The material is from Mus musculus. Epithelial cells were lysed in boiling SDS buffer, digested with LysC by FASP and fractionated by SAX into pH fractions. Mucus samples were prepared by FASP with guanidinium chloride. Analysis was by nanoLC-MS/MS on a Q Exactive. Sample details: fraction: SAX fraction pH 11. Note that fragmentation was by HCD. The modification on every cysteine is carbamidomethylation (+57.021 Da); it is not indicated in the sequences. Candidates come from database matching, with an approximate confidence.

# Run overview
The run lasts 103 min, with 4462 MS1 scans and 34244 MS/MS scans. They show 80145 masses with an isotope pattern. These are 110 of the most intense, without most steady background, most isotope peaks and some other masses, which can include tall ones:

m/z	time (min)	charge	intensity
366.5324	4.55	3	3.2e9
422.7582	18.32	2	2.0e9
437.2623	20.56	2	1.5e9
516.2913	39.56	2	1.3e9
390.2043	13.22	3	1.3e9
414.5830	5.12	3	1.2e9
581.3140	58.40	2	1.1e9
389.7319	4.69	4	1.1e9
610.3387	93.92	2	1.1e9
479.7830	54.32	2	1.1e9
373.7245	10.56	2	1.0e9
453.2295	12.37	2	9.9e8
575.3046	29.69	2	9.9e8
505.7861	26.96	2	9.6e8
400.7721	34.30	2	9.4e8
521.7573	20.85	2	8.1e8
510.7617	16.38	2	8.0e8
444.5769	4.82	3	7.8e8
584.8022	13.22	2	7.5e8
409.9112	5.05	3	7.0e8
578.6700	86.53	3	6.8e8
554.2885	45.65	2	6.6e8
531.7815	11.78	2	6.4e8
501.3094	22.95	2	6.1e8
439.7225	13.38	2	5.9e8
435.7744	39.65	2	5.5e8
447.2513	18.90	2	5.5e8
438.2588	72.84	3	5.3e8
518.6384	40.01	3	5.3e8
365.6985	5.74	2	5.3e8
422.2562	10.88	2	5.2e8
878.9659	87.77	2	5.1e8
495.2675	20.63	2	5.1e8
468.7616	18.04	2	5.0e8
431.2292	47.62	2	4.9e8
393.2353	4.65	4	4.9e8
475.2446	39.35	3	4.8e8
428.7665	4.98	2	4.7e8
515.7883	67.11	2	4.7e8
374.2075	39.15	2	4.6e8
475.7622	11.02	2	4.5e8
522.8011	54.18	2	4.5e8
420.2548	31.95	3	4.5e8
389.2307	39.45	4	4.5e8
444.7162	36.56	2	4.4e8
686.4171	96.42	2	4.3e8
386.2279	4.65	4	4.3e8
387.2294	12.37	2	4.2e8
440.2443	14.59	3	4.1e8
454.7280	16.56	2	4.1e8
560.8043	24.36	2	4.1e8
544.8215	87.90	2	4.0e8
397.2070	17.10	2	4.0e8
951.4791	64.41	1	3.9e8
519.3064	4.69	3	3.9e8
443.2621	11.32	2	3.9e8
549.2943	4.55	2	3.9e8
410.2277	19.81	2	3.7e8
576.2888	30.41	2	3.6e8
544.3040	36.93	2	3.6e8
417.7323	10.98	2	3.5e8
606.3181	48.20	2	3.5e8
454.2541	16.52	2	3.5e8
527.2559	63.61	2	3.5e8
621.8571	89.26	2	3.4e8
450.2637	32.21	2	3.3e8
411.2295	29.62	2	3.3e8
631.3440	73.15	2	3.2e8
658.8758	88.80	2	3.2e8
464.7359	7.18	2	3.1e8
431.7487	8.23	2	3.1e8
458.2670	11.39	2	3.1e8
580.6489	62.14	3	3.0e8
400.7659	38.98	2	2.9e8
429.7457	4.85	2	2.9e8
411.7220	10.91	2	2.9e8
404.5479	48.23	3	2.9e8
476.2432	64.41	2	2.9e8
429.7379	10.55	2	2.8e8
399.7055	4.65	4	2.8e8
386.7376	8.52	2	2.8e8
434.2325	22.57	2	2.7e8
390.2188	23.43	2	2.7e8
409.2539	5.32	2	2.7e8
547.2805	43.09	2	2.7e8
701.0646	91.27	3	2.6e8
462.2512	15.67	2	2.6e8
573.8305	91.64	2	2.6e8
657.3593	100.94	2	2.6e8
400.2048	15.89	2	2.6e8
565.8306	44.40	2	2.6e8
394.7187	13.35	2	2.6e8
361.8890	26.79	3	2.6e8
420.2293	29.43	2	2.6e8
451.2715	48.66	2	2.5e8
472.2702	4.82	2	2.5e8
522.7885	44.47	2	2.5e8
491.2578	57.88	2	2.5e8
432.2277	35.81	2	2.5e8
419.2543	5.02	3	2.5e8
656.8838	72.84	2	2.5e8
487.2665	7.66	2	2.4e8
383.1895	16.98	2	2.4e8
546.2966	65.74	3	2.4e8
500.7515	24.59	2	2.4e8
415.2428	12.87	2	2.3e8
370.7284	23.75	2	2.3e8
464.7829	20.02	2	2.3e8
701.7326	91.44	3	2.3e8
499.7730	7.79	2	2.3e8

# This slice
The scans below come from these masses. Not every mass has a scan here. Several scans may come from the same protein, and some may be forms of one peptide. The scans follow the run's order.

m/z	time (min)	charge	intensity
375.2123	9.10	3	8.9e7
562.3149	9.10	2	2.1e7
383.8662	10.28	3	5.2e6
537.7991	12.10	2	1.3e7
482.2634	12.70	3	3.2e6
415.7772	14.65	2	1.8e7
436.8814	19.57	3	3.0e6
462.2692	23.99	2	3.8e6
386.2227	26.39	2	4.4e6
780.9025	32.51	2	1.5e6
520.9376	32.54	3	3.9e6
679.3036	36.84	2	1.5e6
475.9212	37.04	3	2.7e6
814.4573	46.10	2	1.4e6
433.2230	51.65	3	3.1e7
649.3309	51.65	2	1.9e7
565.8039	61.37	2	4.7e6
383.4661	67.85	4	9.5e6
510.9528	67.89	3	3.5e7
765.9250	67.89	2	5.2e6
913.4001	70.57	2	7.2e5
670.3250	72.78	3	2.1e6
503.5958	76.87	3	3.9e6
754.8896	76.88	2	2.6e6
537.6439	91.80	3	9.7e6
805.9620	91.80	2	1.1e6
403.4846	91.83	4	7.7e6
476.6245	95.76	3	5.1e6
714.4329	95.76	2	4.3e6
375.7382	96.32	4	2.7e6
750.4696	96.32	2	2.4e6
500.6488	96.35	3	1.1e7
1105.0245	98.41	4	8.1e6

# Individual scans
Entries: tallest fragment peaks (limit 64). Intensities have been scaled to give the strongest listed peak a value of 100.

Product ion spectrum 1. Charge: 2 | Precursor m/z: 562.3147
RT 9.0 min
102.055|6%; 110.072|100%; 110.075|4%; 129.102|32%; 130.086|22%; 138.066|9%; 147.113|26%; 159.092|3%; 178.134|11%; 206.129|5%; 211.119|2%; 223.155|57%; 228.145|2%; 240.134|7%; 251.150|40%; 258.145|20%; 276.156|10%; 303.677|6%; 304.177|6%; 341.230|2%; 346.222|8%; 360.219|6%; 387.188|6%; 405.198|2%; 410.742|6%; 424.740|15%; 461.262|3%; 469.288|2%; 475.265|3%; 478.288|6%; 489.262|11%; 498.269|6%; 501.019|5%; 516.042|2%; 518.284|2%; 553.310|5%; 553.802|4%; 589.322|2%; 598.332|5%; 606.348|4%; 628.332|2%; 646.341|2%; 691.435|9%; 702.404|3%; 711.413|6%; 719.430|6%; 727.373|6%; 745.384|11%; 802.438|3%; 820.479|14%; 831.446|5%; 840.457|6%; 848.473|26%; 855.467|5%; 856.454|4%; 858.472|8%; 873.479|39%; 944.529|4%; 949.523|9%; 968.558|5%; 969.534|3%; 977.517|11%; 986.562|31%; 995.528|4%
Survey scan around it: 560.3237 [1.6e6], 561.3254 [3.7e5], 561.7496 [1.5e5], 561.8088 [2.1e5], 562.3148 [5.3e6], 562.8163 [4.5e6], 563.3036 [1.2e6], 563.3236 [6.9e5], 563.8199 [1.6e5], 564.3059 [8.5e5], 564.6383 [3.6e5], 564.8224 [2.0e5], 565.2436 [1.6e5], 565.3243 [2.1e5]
Sequence: HLARQLEEK (confidence 0.99)
Fragment ions: 110.072: immonium H, 223.155: a2, 251.150: b2, 873.479: y7, 129.102: y1-H2O, 986.562: y8, 848.473: b7, 147.113: y1, 130.086: y1-NH3, 258.145: y2-H2O, 424.740: b7++, 820.479: a7, 489.262: b8++, 977.517: b8, 276.156: y2, 691.435: a6, 949.523: a8, 387.188: y3-H2O, 478.288: b4, 102.055: immonium E, 719.430: b6, 360.219: b6++, 303.677: b5++, 304.177: b3-H2O, 831.446: b7-NH3, 855.467: y7-H2O, 553.310: precursor-H2O++, 968.558: y8-H2O, 856.454: y7-NH3, 606.348: b5, 553.802: precursor-NH3++, 802.438: y6, 702.404: b6-NH3, 969.534: y8-NH3, 461.262: b4-NH3, 469.288: internal-LARQ, 589.322: b5-NH3, 341.230: internal-LAR, 628.332: y5-H2O, 646.341: y5, 405.198: y3, 518.284: y4, 228.145: internal-AR

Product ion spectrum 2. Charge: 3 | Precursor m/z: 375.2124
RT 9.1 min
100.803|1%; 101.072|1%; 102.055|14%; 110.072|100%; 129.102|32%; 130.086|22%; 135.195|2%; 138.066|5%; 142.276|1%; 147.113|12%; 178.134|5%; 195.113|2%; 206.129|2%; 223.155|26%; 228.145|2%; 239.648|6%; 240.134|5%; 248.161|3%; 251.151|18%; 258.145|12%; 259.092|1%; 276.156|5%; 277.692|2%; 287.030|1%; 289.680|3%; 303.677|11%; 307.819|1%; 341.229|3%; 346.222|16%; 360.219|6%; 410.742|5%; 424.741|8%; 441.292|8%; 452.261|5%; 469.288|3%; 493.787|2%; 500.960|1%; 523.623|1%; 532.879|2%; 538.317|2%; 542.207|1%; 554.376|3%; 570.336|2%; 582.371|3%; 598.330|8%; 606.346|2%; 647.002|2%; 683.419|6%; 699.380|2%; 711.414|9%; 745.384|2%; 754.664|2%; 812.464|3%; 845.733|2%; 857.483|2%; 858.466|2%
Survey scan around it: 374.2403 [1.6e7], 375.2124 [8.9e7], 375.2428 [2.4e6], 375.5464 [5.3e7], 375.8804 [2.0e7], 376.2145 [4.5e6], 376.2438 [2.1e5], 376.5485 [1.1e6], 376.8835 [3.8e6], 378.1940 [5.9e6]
The same neutral mass as scan 1, in a different charge state and at about the same time. Shared peaks include that scan's b2, b5, b5++, b6++, b7++, y1 and y2.
Sequence: HLARQLEEK (confidence 0.99)
Fragment ions: 110.072: immonium H, 129.102: y1-H2O, 223.155: a2, 130.086: y1-NH3, 251.151: b2, 102.055: immonium E, 147.113: y1, 258.145: y2-H2O, 303.677: b5++, 424.741: b7++, 239.648: b4++, 360.219: b6++, 276.156: y2, 341.229: internal-LAR, 469.288: internal-LARQ, 606.346: b5, 493.787: y8++, 228.145: internal-AR, 101.072: immonium Q, 259.092: internal-EE

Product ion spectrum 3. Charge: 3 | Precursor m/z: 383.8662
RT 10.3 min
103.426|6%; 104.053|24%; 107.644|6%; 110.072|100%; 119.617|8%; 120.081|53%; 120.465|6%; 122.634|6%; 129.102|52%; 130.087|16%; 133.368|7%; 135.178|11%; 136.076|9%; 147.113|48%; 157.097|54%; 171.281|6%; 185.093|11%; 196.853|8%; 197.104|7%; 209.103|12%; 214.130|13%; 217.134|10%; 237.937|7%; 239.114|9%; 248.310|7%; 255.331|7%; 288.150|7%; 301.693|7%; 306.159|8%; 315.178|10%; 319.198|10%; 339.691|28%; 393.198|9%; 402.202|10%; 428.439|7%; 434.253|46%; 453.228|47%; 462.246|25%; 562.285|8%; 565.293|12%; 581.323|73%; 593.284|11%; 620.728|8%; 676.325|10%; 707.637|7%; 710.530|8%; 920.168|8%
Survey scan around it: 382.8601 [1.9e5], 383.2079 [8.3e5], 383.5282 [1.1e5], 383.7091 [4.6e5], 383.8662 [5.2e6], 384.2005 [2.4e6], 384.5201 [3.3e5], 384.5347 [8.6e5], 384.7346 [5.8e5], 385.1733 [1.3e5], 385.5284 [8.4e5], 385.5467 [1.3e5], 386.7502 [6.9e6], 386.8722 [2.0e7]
Sequence: GRTFMTHATK (confidence 0.99)
Fragment ions: 110.072: immonium H, 120.081: immonium F, 129.102: y1-H2O, 147.113: y1, 434.253: a4, 462.246: b4, 104.053: immonium M, 130.087: y1-NH3, 214.130: b2, 565.293: a5, 593.284: b5, 315.178: b3, 319.198: y3, 676.325: b6-H2O, 197.104: b2-NH3

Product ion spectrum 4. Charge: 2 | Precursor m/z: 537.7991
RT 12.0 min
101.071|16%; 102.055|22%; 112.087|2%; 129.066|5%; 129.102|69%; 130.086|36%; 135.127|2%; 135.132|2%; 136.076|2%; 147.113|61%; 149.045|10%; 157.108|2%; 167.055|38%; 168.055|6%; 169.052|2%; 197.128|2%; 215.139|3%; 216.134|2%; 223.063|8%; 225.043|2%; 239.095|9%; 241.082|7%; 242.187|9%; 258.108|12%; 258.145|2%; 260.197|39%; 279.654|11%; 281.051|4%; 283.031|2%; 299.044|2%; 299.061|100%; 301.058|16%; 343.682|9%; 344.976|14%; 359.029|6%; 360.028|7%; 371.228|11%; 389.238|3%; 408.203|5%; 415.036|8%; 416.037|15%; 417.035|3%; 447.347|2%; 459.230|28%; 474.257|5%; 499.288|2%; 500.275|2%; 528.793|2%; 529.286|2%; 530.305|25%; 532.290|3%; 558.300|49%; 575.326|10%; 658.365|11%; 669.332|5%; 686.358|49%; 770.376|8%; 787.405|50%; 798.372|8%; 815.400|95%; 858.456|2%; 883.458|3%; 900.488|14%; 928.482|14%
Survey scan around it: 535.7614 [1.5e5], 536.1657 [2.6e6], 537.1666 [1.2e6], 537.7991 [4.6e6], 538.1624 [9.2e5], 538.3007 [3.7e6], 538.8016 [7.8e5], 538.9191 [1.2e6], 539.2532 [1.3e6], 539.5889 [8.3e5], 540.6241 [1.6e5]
Sequence: RSASGVQELK (confidence 0.99)
Fragment ions: 815.400: b8, 129.102: y1-H2O, 147.113: y1, 787.405: a8, 686.358: b7, 558.300: b6, 260.197: y2, 130.086: y1-NH3, 459.230: b5, 530.305: a6, 102.055: immonium E, 101.071: immonium Q, 928.482: b9, 900.488: a9, 258.108: internal-QE, 371.228: y3-H2O, 658.365: a7, 279.654: b6++, 242.187: y2-H2O, 343.682: b7++, 798.372: b8-NH3, 408.203: b8++, 669.332: b7-NH3, 389.238: y3, 529.286: precursor-NH3++, 528.793: precursor-H2O++, 500.275: y4-NH3, 112.087: immonium R-NH3, 499.288: y4-H2O

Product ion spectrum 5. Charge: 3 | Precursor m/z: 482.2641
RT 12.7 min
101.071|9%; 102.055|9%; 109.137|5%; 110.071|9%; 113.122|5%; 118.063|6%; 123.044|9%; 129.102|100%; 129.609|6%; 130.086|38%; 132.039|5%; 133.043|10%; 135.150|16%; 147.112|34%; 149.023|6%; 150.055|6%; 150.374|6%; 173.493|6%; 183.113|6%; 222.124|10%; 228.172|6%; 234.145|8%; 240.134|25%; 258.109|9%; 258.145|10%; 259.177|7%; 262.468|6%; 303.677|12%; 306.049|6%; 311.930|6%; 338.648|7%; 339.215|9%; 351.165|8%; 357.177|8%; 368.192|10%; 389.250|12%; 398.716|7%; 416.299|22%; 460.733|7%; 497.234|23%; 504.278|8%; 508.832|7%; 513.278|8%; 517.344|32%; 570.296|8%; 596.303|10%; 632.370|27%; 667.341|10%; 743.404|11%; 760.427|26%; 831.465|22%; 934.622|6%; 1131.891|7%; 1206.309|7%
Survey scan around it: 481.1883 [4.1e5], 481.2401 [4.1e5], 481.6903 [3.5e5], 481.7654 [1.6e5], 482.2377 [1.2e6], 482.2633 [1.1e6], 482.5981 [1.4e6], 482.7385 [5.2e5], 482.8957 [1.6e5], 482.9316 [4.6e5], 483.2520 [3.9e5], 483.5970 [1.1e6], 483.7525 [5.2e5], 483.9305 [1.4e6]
Sequence: EKQEVAQDTLRK (confidence 0.99)
Fragment ions: 129.102: y1-H2O, 130.086: y1-NH3, 147.112: y1, 517.344: y4, 632.370: y5, 760.427: y6, 240.134: b2-H2O, 497.234: b4-H2O, 416.299: y3, 831.465: y7, 743.404: y6-NH3, 596.303: b5-H2O, 258.145: b2, 368.192: b3-H2O, 667.341: b6-H2O, 258.109: internal-QE, 101.071: immonium Q, 102.055: a1, 357.177: internal-QEV, 259.177: y4++

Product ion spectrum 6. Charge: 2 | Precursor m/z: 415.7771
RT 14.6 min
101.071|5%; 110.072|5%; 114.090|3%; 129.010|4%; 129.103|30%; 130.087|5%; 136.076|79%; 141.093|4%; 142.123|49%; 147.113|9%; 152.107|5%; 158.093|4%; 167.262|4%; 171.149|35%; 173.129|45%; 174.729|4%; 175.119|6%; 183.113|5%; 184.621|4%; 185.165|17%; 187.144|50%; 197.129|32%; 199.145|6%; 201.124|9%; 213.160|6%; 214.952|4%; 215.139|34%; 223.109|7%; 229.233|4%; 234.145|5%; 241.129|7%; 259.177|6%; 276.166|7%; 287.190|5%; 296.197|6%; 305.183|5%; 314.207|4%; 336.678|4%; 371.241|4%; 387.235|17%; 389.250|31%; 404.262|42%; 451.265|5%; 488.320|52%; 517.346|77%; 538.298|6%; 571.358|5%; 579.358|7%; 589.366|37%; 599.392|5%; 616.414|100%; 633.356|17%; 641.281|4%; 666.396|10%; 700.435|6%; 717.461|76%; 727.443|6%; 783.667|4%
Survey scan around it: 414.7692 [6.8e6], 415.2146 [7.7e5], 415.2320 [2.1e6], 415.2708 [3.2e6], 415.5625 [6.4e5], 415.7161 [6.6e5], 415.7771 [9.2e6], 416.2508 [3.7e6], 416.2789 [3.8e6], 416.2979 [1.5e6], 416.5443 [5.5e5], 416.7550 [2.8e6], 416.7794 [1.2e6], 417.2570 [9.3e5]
Sequence: ITVITRK (confidence 0.95)
Fragment ions: 616.414: y5, 517.346: y4, 717.461: y6, 187.144: a2, 173.129: internal-TV-CO, 404.262: y3, 215.139: b2, 197.129: b2-H2O, 129.103: y1-H2O, 387.235: y3-NH3, 185.165: internal-VI-CO, 147.113: y1, 201.124: internal-TV, 259.177: y4++, 213.160: internal-VI, 296.197: b3-H2O, 700.435: y6-NH3, 599.392: y5-NH3, 130.087: y1-NH3, 183.113: internal-TV-H2O, 314.207: b3, 371.241: internal-ITR

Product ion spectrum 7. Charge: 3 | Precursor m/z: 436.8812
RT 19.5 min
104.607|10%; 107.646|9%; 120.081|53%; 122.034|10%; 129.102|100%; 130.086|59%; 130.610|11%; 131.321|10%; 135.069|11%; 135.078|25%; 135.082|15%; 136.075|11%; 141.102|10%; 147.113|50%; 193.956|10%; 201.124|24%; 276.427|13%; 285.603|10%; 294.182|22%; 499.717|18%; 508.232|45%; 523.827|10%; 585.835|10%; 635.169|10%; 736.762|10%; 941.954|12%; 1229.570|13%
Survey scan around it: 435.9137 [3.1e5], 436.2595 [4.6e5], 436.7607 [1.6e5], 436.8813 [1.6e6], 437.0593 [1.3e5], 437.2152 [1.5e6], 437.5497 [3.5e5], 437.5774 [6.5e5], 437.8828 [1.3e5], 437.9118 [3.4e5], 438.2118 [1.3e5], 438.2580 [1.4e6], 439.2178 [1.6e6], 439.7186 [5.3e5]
Sequence: KKDDFFM[Oxidation]SFK (confidence 0.90)
Fragment ions: 129.102: b2++, 130.086: y1-NH3, 120.081: immonium F, 147.113: y1, 508.232: b8++, 294.182: y2, 499.717: b8-NH3++

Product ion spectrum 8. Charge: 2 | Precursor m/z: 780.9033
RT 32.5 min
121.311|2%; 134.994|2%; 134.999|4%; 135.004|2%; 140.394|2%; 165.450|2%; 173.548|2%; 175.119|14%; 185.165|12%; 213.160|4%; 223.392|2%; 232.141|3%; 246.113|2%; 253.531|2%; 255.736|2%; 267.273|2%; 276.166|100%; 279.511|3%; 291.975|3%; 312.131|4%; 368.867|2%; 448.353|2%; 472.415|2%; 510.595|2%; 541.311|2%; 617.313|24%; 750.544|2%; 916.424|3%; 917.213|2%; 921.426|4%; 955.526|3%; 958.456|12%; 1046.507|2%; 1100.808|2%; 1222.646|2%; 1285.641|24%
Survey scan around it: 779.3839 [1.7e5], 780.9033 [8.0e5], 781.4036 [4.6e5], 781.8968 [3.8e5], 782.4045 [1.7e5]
Sequence: IVDGRVVSETNDTR (confidence 0.99)
Fragment ions: 276.166: y2, 617.313: y11++, 1285.641: b12, 175.119: y1, 185.165: a2, 921.426: y8, 213.160: b2, 955.526: b9, 541.311: b5

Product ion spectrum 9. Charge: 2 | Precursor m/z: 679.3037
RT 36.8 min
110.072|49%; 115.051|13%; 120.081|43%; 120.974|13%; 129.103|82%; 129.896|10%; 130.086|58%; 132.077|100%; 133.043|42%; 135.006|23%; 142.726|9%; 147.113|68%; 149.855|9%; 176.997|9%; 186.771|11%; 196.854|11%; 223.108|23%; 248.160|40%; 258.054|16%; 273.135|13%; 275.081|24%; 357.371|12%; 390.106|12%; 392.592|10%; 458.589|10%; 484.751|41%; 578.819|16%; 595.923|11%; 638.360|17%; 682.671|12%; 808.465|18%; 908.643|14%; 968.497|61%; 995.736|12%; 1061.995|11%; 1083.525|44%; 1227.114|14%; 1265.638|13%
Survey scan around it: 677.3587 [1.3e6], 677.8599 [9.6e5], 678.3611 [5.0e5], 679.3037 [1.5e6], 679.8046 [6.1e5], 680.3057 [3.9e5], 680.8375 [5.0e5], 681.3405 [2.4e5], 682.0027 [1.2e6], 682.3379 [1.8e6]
Sequence: NCDCGLRSFTK (confidence 0.99)
Fragment ions: 129.103: y1-H2O, 147.113: y1, 968.497: y8, 130.086: y1-NH3, 1083.525: y9, 120.081: immonium F, 133.043: immonium C(cam), 484.751: y8++, 248.160: y2, 275.081: b2, 808.465: y7, 638.360: y5, 258.054: b2-NH3, 390.106: b3

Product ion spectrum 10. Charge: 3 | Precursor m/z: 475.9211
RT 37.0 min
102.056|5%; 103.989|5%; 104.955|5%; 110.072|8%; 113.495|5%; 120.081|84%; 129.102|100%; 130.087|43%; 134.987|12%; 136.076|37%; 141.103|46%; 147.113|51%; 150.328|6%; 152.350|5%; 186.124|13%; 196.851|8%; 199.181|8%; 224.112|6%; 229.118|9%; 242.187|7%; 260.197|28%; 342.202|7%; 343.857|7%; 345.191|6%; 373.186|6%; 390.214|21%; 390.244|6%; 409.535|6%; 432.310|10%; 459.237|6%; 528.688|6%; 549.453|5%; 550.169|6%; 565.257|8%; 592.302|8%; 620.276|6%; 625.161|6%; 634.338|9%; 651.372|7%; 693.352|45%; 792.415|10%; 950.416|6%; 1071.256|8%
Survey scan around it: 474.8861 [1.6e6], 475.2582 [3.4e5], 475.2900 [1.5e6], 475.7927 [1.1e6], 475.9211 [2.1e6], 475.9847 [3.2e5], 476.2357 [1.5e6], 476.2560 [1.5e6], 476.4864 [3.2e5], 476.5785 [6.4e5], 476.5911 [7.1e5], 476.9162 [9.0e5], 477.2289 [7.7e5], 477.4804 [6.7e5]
Sequence: KFNPFVTSDRSK (confidence 0.99)
Fragment ions: 129.102: y1-H2O, 120.081: immonium F, 147.113: y1, 693.352: y6, 130.087: y1-NH3, 390.214: b3, 792.415: y7, 634.338: b5, 592.302: y5, 390.244: y3, 373.186: b3-NH3

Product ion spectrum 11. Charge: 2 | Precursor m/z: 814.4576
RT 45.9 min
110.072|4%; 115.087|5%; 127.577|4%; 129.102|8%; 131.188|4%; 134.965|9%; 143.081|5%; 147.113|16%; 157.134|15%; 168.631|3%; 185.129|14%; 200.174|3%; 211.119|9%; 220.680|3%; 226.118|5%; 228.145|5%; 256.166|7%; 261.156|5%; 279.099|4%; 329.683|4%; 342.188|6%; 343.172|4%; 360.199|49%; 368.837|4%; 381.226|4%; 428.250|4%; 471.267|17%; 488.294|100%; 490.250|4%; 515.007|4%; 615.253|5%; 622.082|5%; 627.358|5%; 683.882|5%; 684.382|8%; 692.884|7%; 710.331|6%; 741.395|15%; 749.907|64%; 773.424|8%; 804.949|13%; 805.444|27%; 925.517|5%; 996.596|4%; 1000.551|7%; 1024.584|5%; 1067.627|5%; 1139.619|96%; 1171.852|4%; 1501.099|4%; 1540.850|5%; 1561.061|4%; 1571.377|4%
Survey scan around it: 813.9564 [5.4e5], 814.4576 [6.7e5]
Sequence: AASGALRNLAVDARNK with an M+1 precursor (confidence 0.99)
Fragment ions: 488.294: y4, 1139.619: b12, 805.444: precursor-NH3++, 471.267: y4-NH3, 147.113: y1, 741.395: b8, 157.134: internal-AL-CO, 185.129: internal-AL, 804.949: precursor-H2O++, 684.382: y6-H2O, 773.424: y7, 129.102: y1-H2O, 1000.551: y9, 342.188: internal-ARN, 261.156: y2, 1024.584: b11, 143.081: b2, 683.882: b14++, 228.145: internal-AR, 115.087: a2, 627.358: b7, 925.517: b10, 996.596: a11, 343.172: internal-DAR

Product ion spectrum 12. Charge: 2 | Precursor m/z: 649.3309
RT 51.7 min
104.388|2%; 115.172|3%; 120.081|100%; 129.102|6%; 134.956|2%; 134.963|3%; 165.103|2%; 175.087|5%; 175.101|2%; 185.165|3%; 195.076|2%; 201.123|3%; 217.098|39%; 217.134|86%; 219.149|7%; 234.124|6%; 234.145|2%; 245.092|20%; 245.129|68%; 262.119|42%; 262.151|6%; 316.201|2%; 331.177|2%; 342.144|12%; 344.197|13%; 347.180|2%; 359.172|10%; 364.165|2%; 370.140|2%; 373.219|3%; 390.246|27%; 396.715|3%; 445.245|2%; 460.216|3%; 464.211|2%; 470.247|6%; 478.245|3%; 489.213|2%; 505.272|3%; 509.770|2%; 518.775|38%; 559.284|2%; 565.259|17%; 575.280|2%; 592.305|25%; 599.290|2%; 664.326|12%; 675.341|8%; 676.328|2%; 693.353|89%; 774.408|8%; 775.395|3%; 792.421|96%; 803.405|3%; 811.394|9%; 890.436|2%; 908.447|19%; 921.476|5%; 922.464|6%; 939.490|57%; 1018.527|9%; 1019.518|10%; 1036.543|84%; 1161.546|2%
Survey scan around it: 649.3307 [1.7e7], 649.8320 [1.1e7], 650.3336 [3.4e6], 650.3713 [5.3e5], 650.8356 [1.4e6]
Against scan 10, this peptide measures about 128.09 Da lighter. The peaks in common include scan 10's y3, y5, y6 and y7. Moved by the same mass: scan 10's b3 to 262.119 (b2 here).
Sequence: FNPFVTSDRSK (confidence 0.99)
Fragment ions: 120.081: immonium F, 792.421: y7, 693.353: y6, 217.134: internal-PF-CO, 1036.543: y9, 245.129: internal-PF, 939.490: y8, 262.119: b2, 518.775: y9++, 390.246: y3, 592.305: y5, 245.092: b2-NH3, 344.197: internal-PFV, 342.144: b3-NH3, 359.172: b3, 1019.518: y9-NH3, 1018.527: y9-H2O, 774.408: y7-H2O, 675.341: y6-H2O, 470.247: y8++, 129.102: y1-H2O, 234.124: a2, 922.464: y8-NH3, 921.476: y8-H2O, 396.715: y7++, 373.219: y3-NH3, 775.395: y7-NH3, 201.123: internal-VT, 505.272: y4, 460.216: internal-TSDR, 489.213: b4-NH3, 575.280: y5-NH3, 347.180: y6++, 676.328: y6-NH3, 509.770: y9-H2O++, 445.245: internal-PFVT, 234.145: y2, 331.177: a3

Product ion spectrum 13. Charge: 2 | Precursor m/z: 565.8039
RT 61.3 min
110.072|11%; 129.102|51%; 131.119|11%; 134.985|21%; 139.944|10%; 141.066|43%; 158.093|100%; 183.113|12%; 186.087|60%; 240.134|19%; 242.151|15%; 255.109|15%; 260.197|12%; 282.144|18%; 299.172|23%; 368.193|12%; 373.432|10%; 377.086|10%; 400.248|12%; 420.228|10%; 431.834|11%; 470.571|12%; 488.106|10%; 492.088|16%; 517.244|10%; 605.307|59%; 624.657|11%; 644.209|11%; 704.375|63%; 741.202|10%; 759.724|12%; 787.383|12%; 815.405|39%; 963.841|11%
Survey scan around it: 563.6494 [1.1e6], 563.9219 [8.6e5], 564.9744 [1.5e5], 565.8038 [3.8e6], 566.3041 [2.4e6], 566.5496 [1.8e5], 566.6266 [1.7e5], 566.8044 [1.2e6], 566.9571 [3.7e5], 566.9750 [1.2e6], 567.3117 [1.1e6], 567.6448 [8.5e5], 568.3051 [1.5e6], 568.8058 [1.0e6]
Sequence: NALQVANCLK (confidence 0.99)
Fragment ions: 158.093: a2, 704.375: y6, 186.087: b2, 605.307: y5, 129.102: y1-H2O, 815.405: y7-NH3, 299.172: b3, 282.144: b3-NH3, 242.151: internal-LQ, 260.197: y2, 420.228: y3, 517.244: y4-NH3

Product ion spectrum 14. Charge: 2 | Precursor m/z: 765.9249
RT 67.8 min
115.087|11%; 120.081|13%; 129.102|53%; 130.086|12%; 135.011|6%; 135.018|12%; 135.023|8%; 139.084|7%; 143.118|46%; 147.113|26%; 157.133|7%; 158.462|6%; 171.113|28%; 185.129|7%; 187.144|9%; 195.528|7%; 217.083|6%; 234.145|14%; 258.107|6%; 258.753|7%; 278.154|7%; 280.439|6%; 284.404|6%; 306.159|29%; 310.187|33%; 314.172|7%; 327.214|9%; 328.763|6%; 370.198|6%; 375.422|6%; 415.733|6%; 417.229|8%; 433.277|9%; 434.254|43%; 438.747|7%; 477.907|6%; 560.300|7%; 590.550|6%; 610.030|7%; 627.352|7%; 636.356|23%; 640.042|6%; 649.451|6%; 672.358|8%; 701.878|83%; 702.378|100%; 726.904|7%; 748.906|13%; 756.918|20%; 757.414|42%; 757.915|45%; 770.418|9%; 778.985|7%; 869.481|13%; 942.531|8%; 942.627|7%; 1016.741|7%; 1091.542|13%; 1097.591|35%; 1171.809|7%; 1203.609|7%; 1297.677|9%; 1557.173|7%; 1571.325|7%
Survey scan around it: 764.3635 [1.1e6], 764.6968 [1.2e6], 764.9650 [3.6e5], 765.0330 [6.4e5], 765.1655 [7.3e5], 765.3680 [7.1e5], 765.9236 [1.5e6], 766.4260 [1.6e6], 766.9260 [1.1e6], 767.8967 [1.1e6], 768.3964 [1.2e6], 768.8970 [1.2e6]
Sequence: GIRLSENVIDRMK (confidence 0.99)
Fragment ions: 129.102: y1-H2O, 143.118: a2, 757.915: precursor-NH3++ isotope, 434.254: y3, 757.414: precursor-NH3++, 1097.591: b10, 310.187: b3-NH3, 171.113: b2, 147.113: y1, 756.918: precursor-H2O++, 1091.542: y9, 869.481: b8, 130.086: y1-NH3, 770.418: b7, 327.214: b3, 672.358: y11-NH3++, 417.229: y3-NH3, 627.352: b11++, 278.154: y2

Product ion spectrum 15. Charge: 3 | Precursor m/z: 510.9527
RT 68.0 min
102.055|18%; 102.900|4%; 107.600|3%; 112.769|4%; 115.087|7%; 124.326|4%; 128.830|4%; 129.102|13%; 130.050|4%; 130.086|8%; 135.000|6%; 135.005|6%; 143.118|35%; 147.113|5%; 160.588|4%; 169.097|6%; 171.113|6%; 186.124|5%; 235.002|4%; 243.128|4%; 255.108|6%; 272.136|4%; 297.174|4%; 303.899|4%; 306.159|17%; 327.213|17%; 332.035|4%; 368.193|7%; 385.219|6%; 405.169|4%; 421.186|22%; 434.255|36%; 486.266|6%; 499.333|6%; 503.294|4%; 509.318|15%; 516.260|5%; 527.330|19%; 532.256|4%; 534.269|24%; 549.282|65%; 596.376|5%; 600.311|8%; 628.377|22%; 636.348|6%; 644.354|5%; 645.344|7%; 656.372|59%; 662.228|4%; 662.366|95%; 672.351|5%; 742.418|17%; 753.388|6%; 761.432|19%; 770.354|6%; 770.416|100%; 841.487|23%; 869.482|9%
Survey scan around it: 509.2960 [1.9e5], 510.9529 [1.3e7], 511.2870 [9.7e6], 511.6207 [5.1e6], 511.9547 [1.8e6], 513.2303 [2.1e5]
The same neutral mass as scan 14, in a different charge state and at about the same time. Recurring here: scan 14's b2, b3, b7, b8, y1 and y3.
Sequence: GIRLSENVIDRMK (confidence 0.99)
Fragment ions: 770.416: b7, 662.366: y5, 549.282: y4, 656.372: b6, 434.255: y3, 143.118: a2, 841.487: a8, 628.377: a6, 761.432: y6, 527.330: b5, 102.055: immonium E, 327.213: b3, 742.418: a7, 509.318: b5-H2O, 129.102: y1-H2O, 869.482: b8, 130.086: y1-NH3, 645.344: y5-NH3, 486.266: internal-RLSE, 499.333: a5, 171.113: b2, 753.388: b7-NH3, 385.219: internal-IDR, 644.354: y5-H2O, 516.260: internal-IDRM, 147.113: y1, 532.256: y4-NH3, 272.136: internal-DR

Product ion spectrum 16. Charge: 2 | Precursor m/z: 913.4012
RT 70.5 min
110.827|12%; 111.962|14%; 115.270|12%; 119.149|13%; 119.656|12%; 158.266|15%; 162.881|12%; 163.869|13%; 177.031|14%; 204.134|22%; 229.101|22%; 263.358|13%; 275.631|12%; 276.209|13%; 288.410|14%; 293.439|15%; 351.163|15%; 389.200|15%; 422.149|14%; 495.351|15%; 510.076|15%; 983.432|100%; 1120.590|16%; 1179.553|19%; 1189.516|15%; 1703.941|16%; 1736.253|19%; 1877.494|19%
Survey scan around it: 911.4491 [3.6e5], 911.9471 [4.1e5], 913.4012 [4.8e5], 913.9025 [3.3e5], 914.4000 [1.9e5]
Sequence: VDGQSCPVPMMYQEGK (confidence 0.60); or other (confidence 0.40)
Fragment ions: 983.432: y8, 204.134: y2, 1179.553: y10

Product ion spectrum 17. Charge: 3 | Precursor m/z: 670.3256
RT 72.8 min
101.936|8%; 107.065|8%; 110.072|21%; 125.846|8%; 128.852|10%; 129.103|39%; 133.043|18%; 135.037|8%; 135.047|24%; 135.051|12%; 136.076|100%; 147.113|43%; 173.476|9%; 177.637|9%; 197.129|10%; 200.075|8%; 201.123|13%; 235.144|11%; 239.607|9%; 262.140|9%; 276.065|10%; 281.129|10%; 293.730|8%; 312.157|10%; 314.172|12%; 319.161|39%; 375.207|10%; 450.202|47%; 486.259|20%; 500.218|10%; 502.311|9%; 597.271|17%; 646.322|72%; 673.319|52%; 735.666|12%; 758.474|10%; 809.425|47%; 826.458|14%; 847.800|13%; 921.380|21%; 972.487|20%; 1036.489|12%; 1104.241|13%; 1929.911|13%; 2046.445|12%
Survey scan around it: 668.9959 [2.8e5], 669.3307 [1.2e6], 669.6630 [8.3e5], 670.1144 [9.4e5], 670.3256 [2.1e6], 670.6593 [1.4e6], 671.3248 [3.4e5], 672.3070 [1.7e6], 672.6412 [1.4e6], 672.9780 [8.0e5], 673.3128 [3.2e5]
Sequence: QQNSRLVYVCDPVMGDK (confidence 0.90)
Fragment ions: 136.076: immonium Y, 646.322: y6, 673.319: b11-H2O++, 450.202: y4, 809.425: b7-NH3, 147.113: y1, 129.103: y1-H2O, 319.161: y3, 921.380: y8, 486.259: b8-H2O++, 972.487: b8-NH3, 133.043: immonium C(cam), 597.271: b5-NH3, 826.458: b7, 500.218: internal-PVMGD, 197.129: internal-PV, 312.157: internal-DPV, 276.065: internal-CD, 262.140: y2

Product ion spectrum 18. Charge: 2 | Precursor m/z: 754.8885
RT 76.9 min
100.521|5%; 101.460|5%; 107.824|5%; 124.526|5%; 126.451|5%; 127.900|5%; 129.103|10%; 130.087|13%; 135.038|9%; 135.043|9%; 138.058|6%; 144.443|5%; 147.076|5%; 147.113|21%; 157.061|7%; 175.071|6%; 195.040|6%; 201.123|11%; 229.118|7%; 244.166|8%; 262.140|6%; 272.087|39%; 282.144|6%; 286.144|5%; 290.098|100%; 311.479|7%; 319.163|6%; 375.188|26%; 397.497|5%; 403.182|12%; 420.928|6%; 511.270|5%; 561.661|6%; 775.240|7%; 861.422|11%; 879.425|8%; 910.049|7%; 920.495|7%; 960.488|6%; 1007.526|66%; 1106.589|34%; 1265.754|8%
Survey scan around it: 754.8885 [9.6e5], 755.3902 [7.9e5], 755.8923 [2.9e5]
Sequence: SSDLVSANRLFGDK (confidence 0.99)
Fragment ions: 290.098: b3, 1007.526: y9, 272.087: b3-H2O, 1106.589: y10, 375.188: a4, 147.113: y1, 130.087: y1-NH3, 403.182: b4, 201.123: internal-DL-CO, 129.103: y1-H2O, 157.061: b2-H2O, 920.495: y8, 229.118: internal-DL, 175.071: b2, 262.140: y2, 319.163: y3, 147.076: a2

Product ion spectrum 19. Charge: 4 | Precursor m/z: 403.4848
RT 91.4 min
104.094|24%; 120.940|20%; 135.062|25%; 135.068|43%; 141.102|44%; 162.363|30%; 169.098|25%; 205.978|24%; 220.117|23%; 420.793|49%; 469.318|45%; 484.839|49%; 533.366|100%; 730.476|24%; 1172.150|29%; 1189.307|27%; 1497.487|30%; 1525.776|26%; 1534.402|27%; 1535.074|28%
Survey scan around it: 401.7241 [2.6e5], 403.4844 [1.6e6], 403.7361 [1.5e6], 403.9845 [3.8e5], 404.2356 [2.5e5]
Sequence: NCDGVPALVRLLRK (confidence 0.60); or other (confidence 0.40)
Fragment ions: 533.366: y9++, 484.839: y8++

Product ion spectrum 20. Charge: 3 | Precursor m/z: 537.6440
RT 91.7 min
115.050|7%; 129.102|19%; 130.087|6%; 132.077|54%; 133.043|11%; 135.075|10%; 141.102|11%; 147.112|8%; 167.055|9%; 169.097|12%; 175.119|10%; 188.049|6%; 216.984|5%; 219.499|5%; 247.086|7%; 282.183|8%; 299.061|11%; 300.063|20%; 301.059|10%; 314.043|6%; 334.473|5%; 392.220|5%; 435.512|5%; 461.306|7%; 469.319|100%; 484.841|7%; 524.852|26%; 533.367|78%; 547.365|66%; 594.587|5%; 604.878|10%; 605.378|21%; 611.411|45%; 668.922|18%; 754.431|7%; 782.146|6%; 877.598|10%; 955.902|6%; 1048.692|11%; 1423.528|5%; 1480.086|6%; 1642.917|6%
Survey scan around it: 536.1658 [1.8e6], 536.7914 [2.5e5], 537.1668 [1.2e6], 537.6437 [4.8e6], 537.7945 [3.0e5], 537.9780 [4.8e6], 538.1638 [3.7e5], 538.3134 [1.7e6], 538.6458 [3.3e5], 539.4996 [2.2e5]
Sequence: NCDGVPALVRLLRK (confidence 0.90)
Fragment ions: 533.367: y9++, 611.411: y11++, 524.852: y9-NH3++, 129.102: y1-H2O, 668.922: y12++, 133.043: immonium C(cam), 1048.692: y9-NH3, 147.112: y1, 282.183: internal-PAL, 484.841: y8++, 247.086: a2, 130.087: y1-NH3

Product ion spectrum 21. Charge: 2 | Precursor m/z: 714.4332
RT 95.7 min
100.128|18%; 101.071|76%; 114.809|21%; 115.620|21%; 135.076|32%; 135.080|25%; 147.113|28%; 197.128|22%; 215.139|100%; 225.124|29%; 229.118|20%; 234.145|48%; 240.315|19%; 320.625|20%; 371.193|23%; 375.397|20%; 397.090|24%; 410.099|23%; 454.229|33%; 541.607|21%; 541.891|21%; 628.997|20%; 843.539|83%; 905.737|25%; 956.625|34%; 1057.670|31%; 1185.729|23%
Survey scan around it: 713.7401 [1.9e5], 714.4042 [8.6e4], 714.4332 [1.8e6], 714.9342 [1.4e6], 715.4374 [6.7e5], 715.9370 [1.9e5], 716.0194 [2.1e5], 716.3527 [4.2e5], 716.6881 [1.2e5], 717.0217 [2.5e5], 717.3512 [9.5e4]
Sequence: ELQTILNRIISK (confidence 0.99)
Fragment ions: 215.139: a2, 843.539: y7, 101.071: immonium Q, 234.145: y2, 956.625: y8, 454.229: b4-H2O, 1057.670: y9, 225.124: b2-H2O, 147.113: y1, 1185.729: y10, 371.193: b3

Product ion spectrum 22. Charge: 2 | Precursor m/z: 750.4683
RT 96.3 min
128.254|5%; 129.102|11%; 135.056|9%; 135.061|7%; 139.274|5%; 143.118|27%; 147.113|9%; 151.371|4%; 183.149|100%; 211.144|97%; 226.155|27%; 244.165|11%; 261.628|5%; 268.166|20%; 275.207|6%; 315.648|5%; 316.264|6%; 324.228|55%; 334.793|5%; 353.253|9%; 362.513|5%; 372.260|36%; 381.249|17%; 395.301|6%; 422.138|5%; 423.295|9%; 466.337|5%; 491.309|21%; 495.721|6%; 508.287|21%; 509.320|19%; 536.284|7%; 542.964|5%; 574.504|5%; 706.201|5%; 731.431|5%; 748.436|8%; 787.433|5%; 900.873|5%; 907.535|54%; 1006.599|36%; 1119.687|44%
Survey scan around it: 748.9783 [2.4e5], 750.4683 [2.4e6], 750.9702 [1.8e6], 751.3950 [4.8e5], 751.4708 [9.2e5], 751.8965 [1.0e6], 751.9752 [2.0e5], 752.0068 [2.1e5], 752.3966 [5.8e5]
Sequence: GIPILVGLLDHPKK (confidence 0.99)
Fragment ions: 324.228: internal-IPI, 907.535: y8, 1119.687: y10, 1006.599: y9, 372.260: y3, 143.118: a2, 491.309: y4-H2O, 268.166: b3, 509.320: y4, 381.249: b4, 129.102: y1-H2O, 353.253: a4, 147.113: y1, 423.295: internal-PILV, 275.207: y2

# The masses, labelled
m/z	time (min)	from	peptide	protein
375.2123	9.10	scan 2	HLARQLEEK	Chchd3
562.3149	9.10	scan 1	HLARQLEEK	Chchd3
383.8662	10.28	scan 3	GRTFMTHATK	Cpsf3
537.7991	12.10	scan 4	RSASGVQELK	St14
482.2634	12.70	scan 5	EKQEVAQDTLRK	Tor1aip2
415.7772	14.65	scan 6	ITVITRK	Pccb
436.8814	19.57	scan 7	KKDDFFM[Oxidation]SFK	Gvin1
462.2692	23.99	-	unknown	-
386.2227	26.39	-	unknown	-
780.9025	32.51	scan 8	IVDGRVVSETNDTR	Krt18 (or a close relative)
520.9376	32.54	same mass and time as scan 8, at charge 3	IVDGRVVSETNDTR	Krt18 (or a close relative)
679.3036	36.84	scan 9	NCDCGLRSFTK	St14
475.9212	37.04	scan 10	KFNPFVTSDRSK	Rpl26
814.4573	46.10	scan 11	AASGALRNLAVDARNK with an M+1 precursor	Ctnnd1
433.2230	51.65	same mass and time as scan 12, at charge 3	FNPFVTSDRSK	Rpl26
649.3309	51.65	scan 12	FNPFVTSDRSK	Rpl26
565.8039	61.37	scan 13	NALQVANCLK	Gvin1
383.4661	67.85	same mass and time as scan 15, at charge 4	GIRLSENVIDRMK	Chchd3
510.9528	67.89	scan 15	GIRLSENVIDRMK	Chchd3
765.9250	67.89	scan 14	GIRLSENVIDRMK	Chchd3
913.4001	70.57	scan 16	VDGQSCPVPMMYQEGK (uncertain)	Serpinc1, if the peptide is right
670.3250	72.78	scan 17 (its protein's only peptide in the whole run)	QQNSRLVYVCDPVMGDK	Pdxk (rests on one peptide)
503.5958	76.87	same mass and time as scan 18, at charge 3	SSDLVSANRLFGDK	Serpinc1
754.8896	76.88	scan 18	SSDLVSANRLFGDK	Serpinc1
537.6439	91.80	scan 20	NCDGVPALVRLLRK	Ctnnd1
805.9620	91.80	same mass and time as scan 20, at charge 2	NCDGVPALVRLLRK	Ctnnd1
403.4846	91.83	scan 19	NCDGVPALVRLLRK (uncertain)	Ctnnd1, if the peptide is right
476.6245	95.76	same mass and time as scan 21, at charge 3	ELQTILNRIISK	Capn1
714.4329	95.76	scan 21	ELQTILNRIISK	Capn1
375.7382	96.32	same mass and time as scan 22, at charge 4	GIPILVGLLDHPKK	Ctnnd1
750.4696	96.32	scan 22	GIPILVGLLDHPKK	Ctnnd1
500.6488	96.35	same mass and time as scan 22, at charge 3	GIPILVGLLDHPKK	Ctnnd1
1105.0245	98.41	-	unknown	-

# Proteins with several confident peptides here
- Scans 1, 2, 14 and 15: 2 peptides of MICOS complex subunit Mic19 (Chchd3, Q9CRB9). These scans cover residues 25-37 and 122-130 of its 227 residues.
- Scans 4 and 9: 2 peptides of Suppressor of tumorigenicity 14 protein homolog (St14, P56677). These scans cover residues 601-611 and 684-693 of its 855 residues.
- Scans 7 and 13: 2 peptides of Interferon-induced very large GTPase 1 (Gvin1, Q80SU7). These scans cover residues 490-499 and 2069-2078 of its 2427 residues.
- Scans 10 and 12: 2 peptides of Large ribosomal subunit protein uL24 (Rpl26, P61255). These scans cover residues 2-13 of its 145 residues.
- Scans 11, 20 and 22: 3 peptides of Catenin delta-1 (Ctnnd1, P30999). These scans cover residues 409-422, 449-462 and 729-744 of its 938 residues. Scan 19 may belong here too.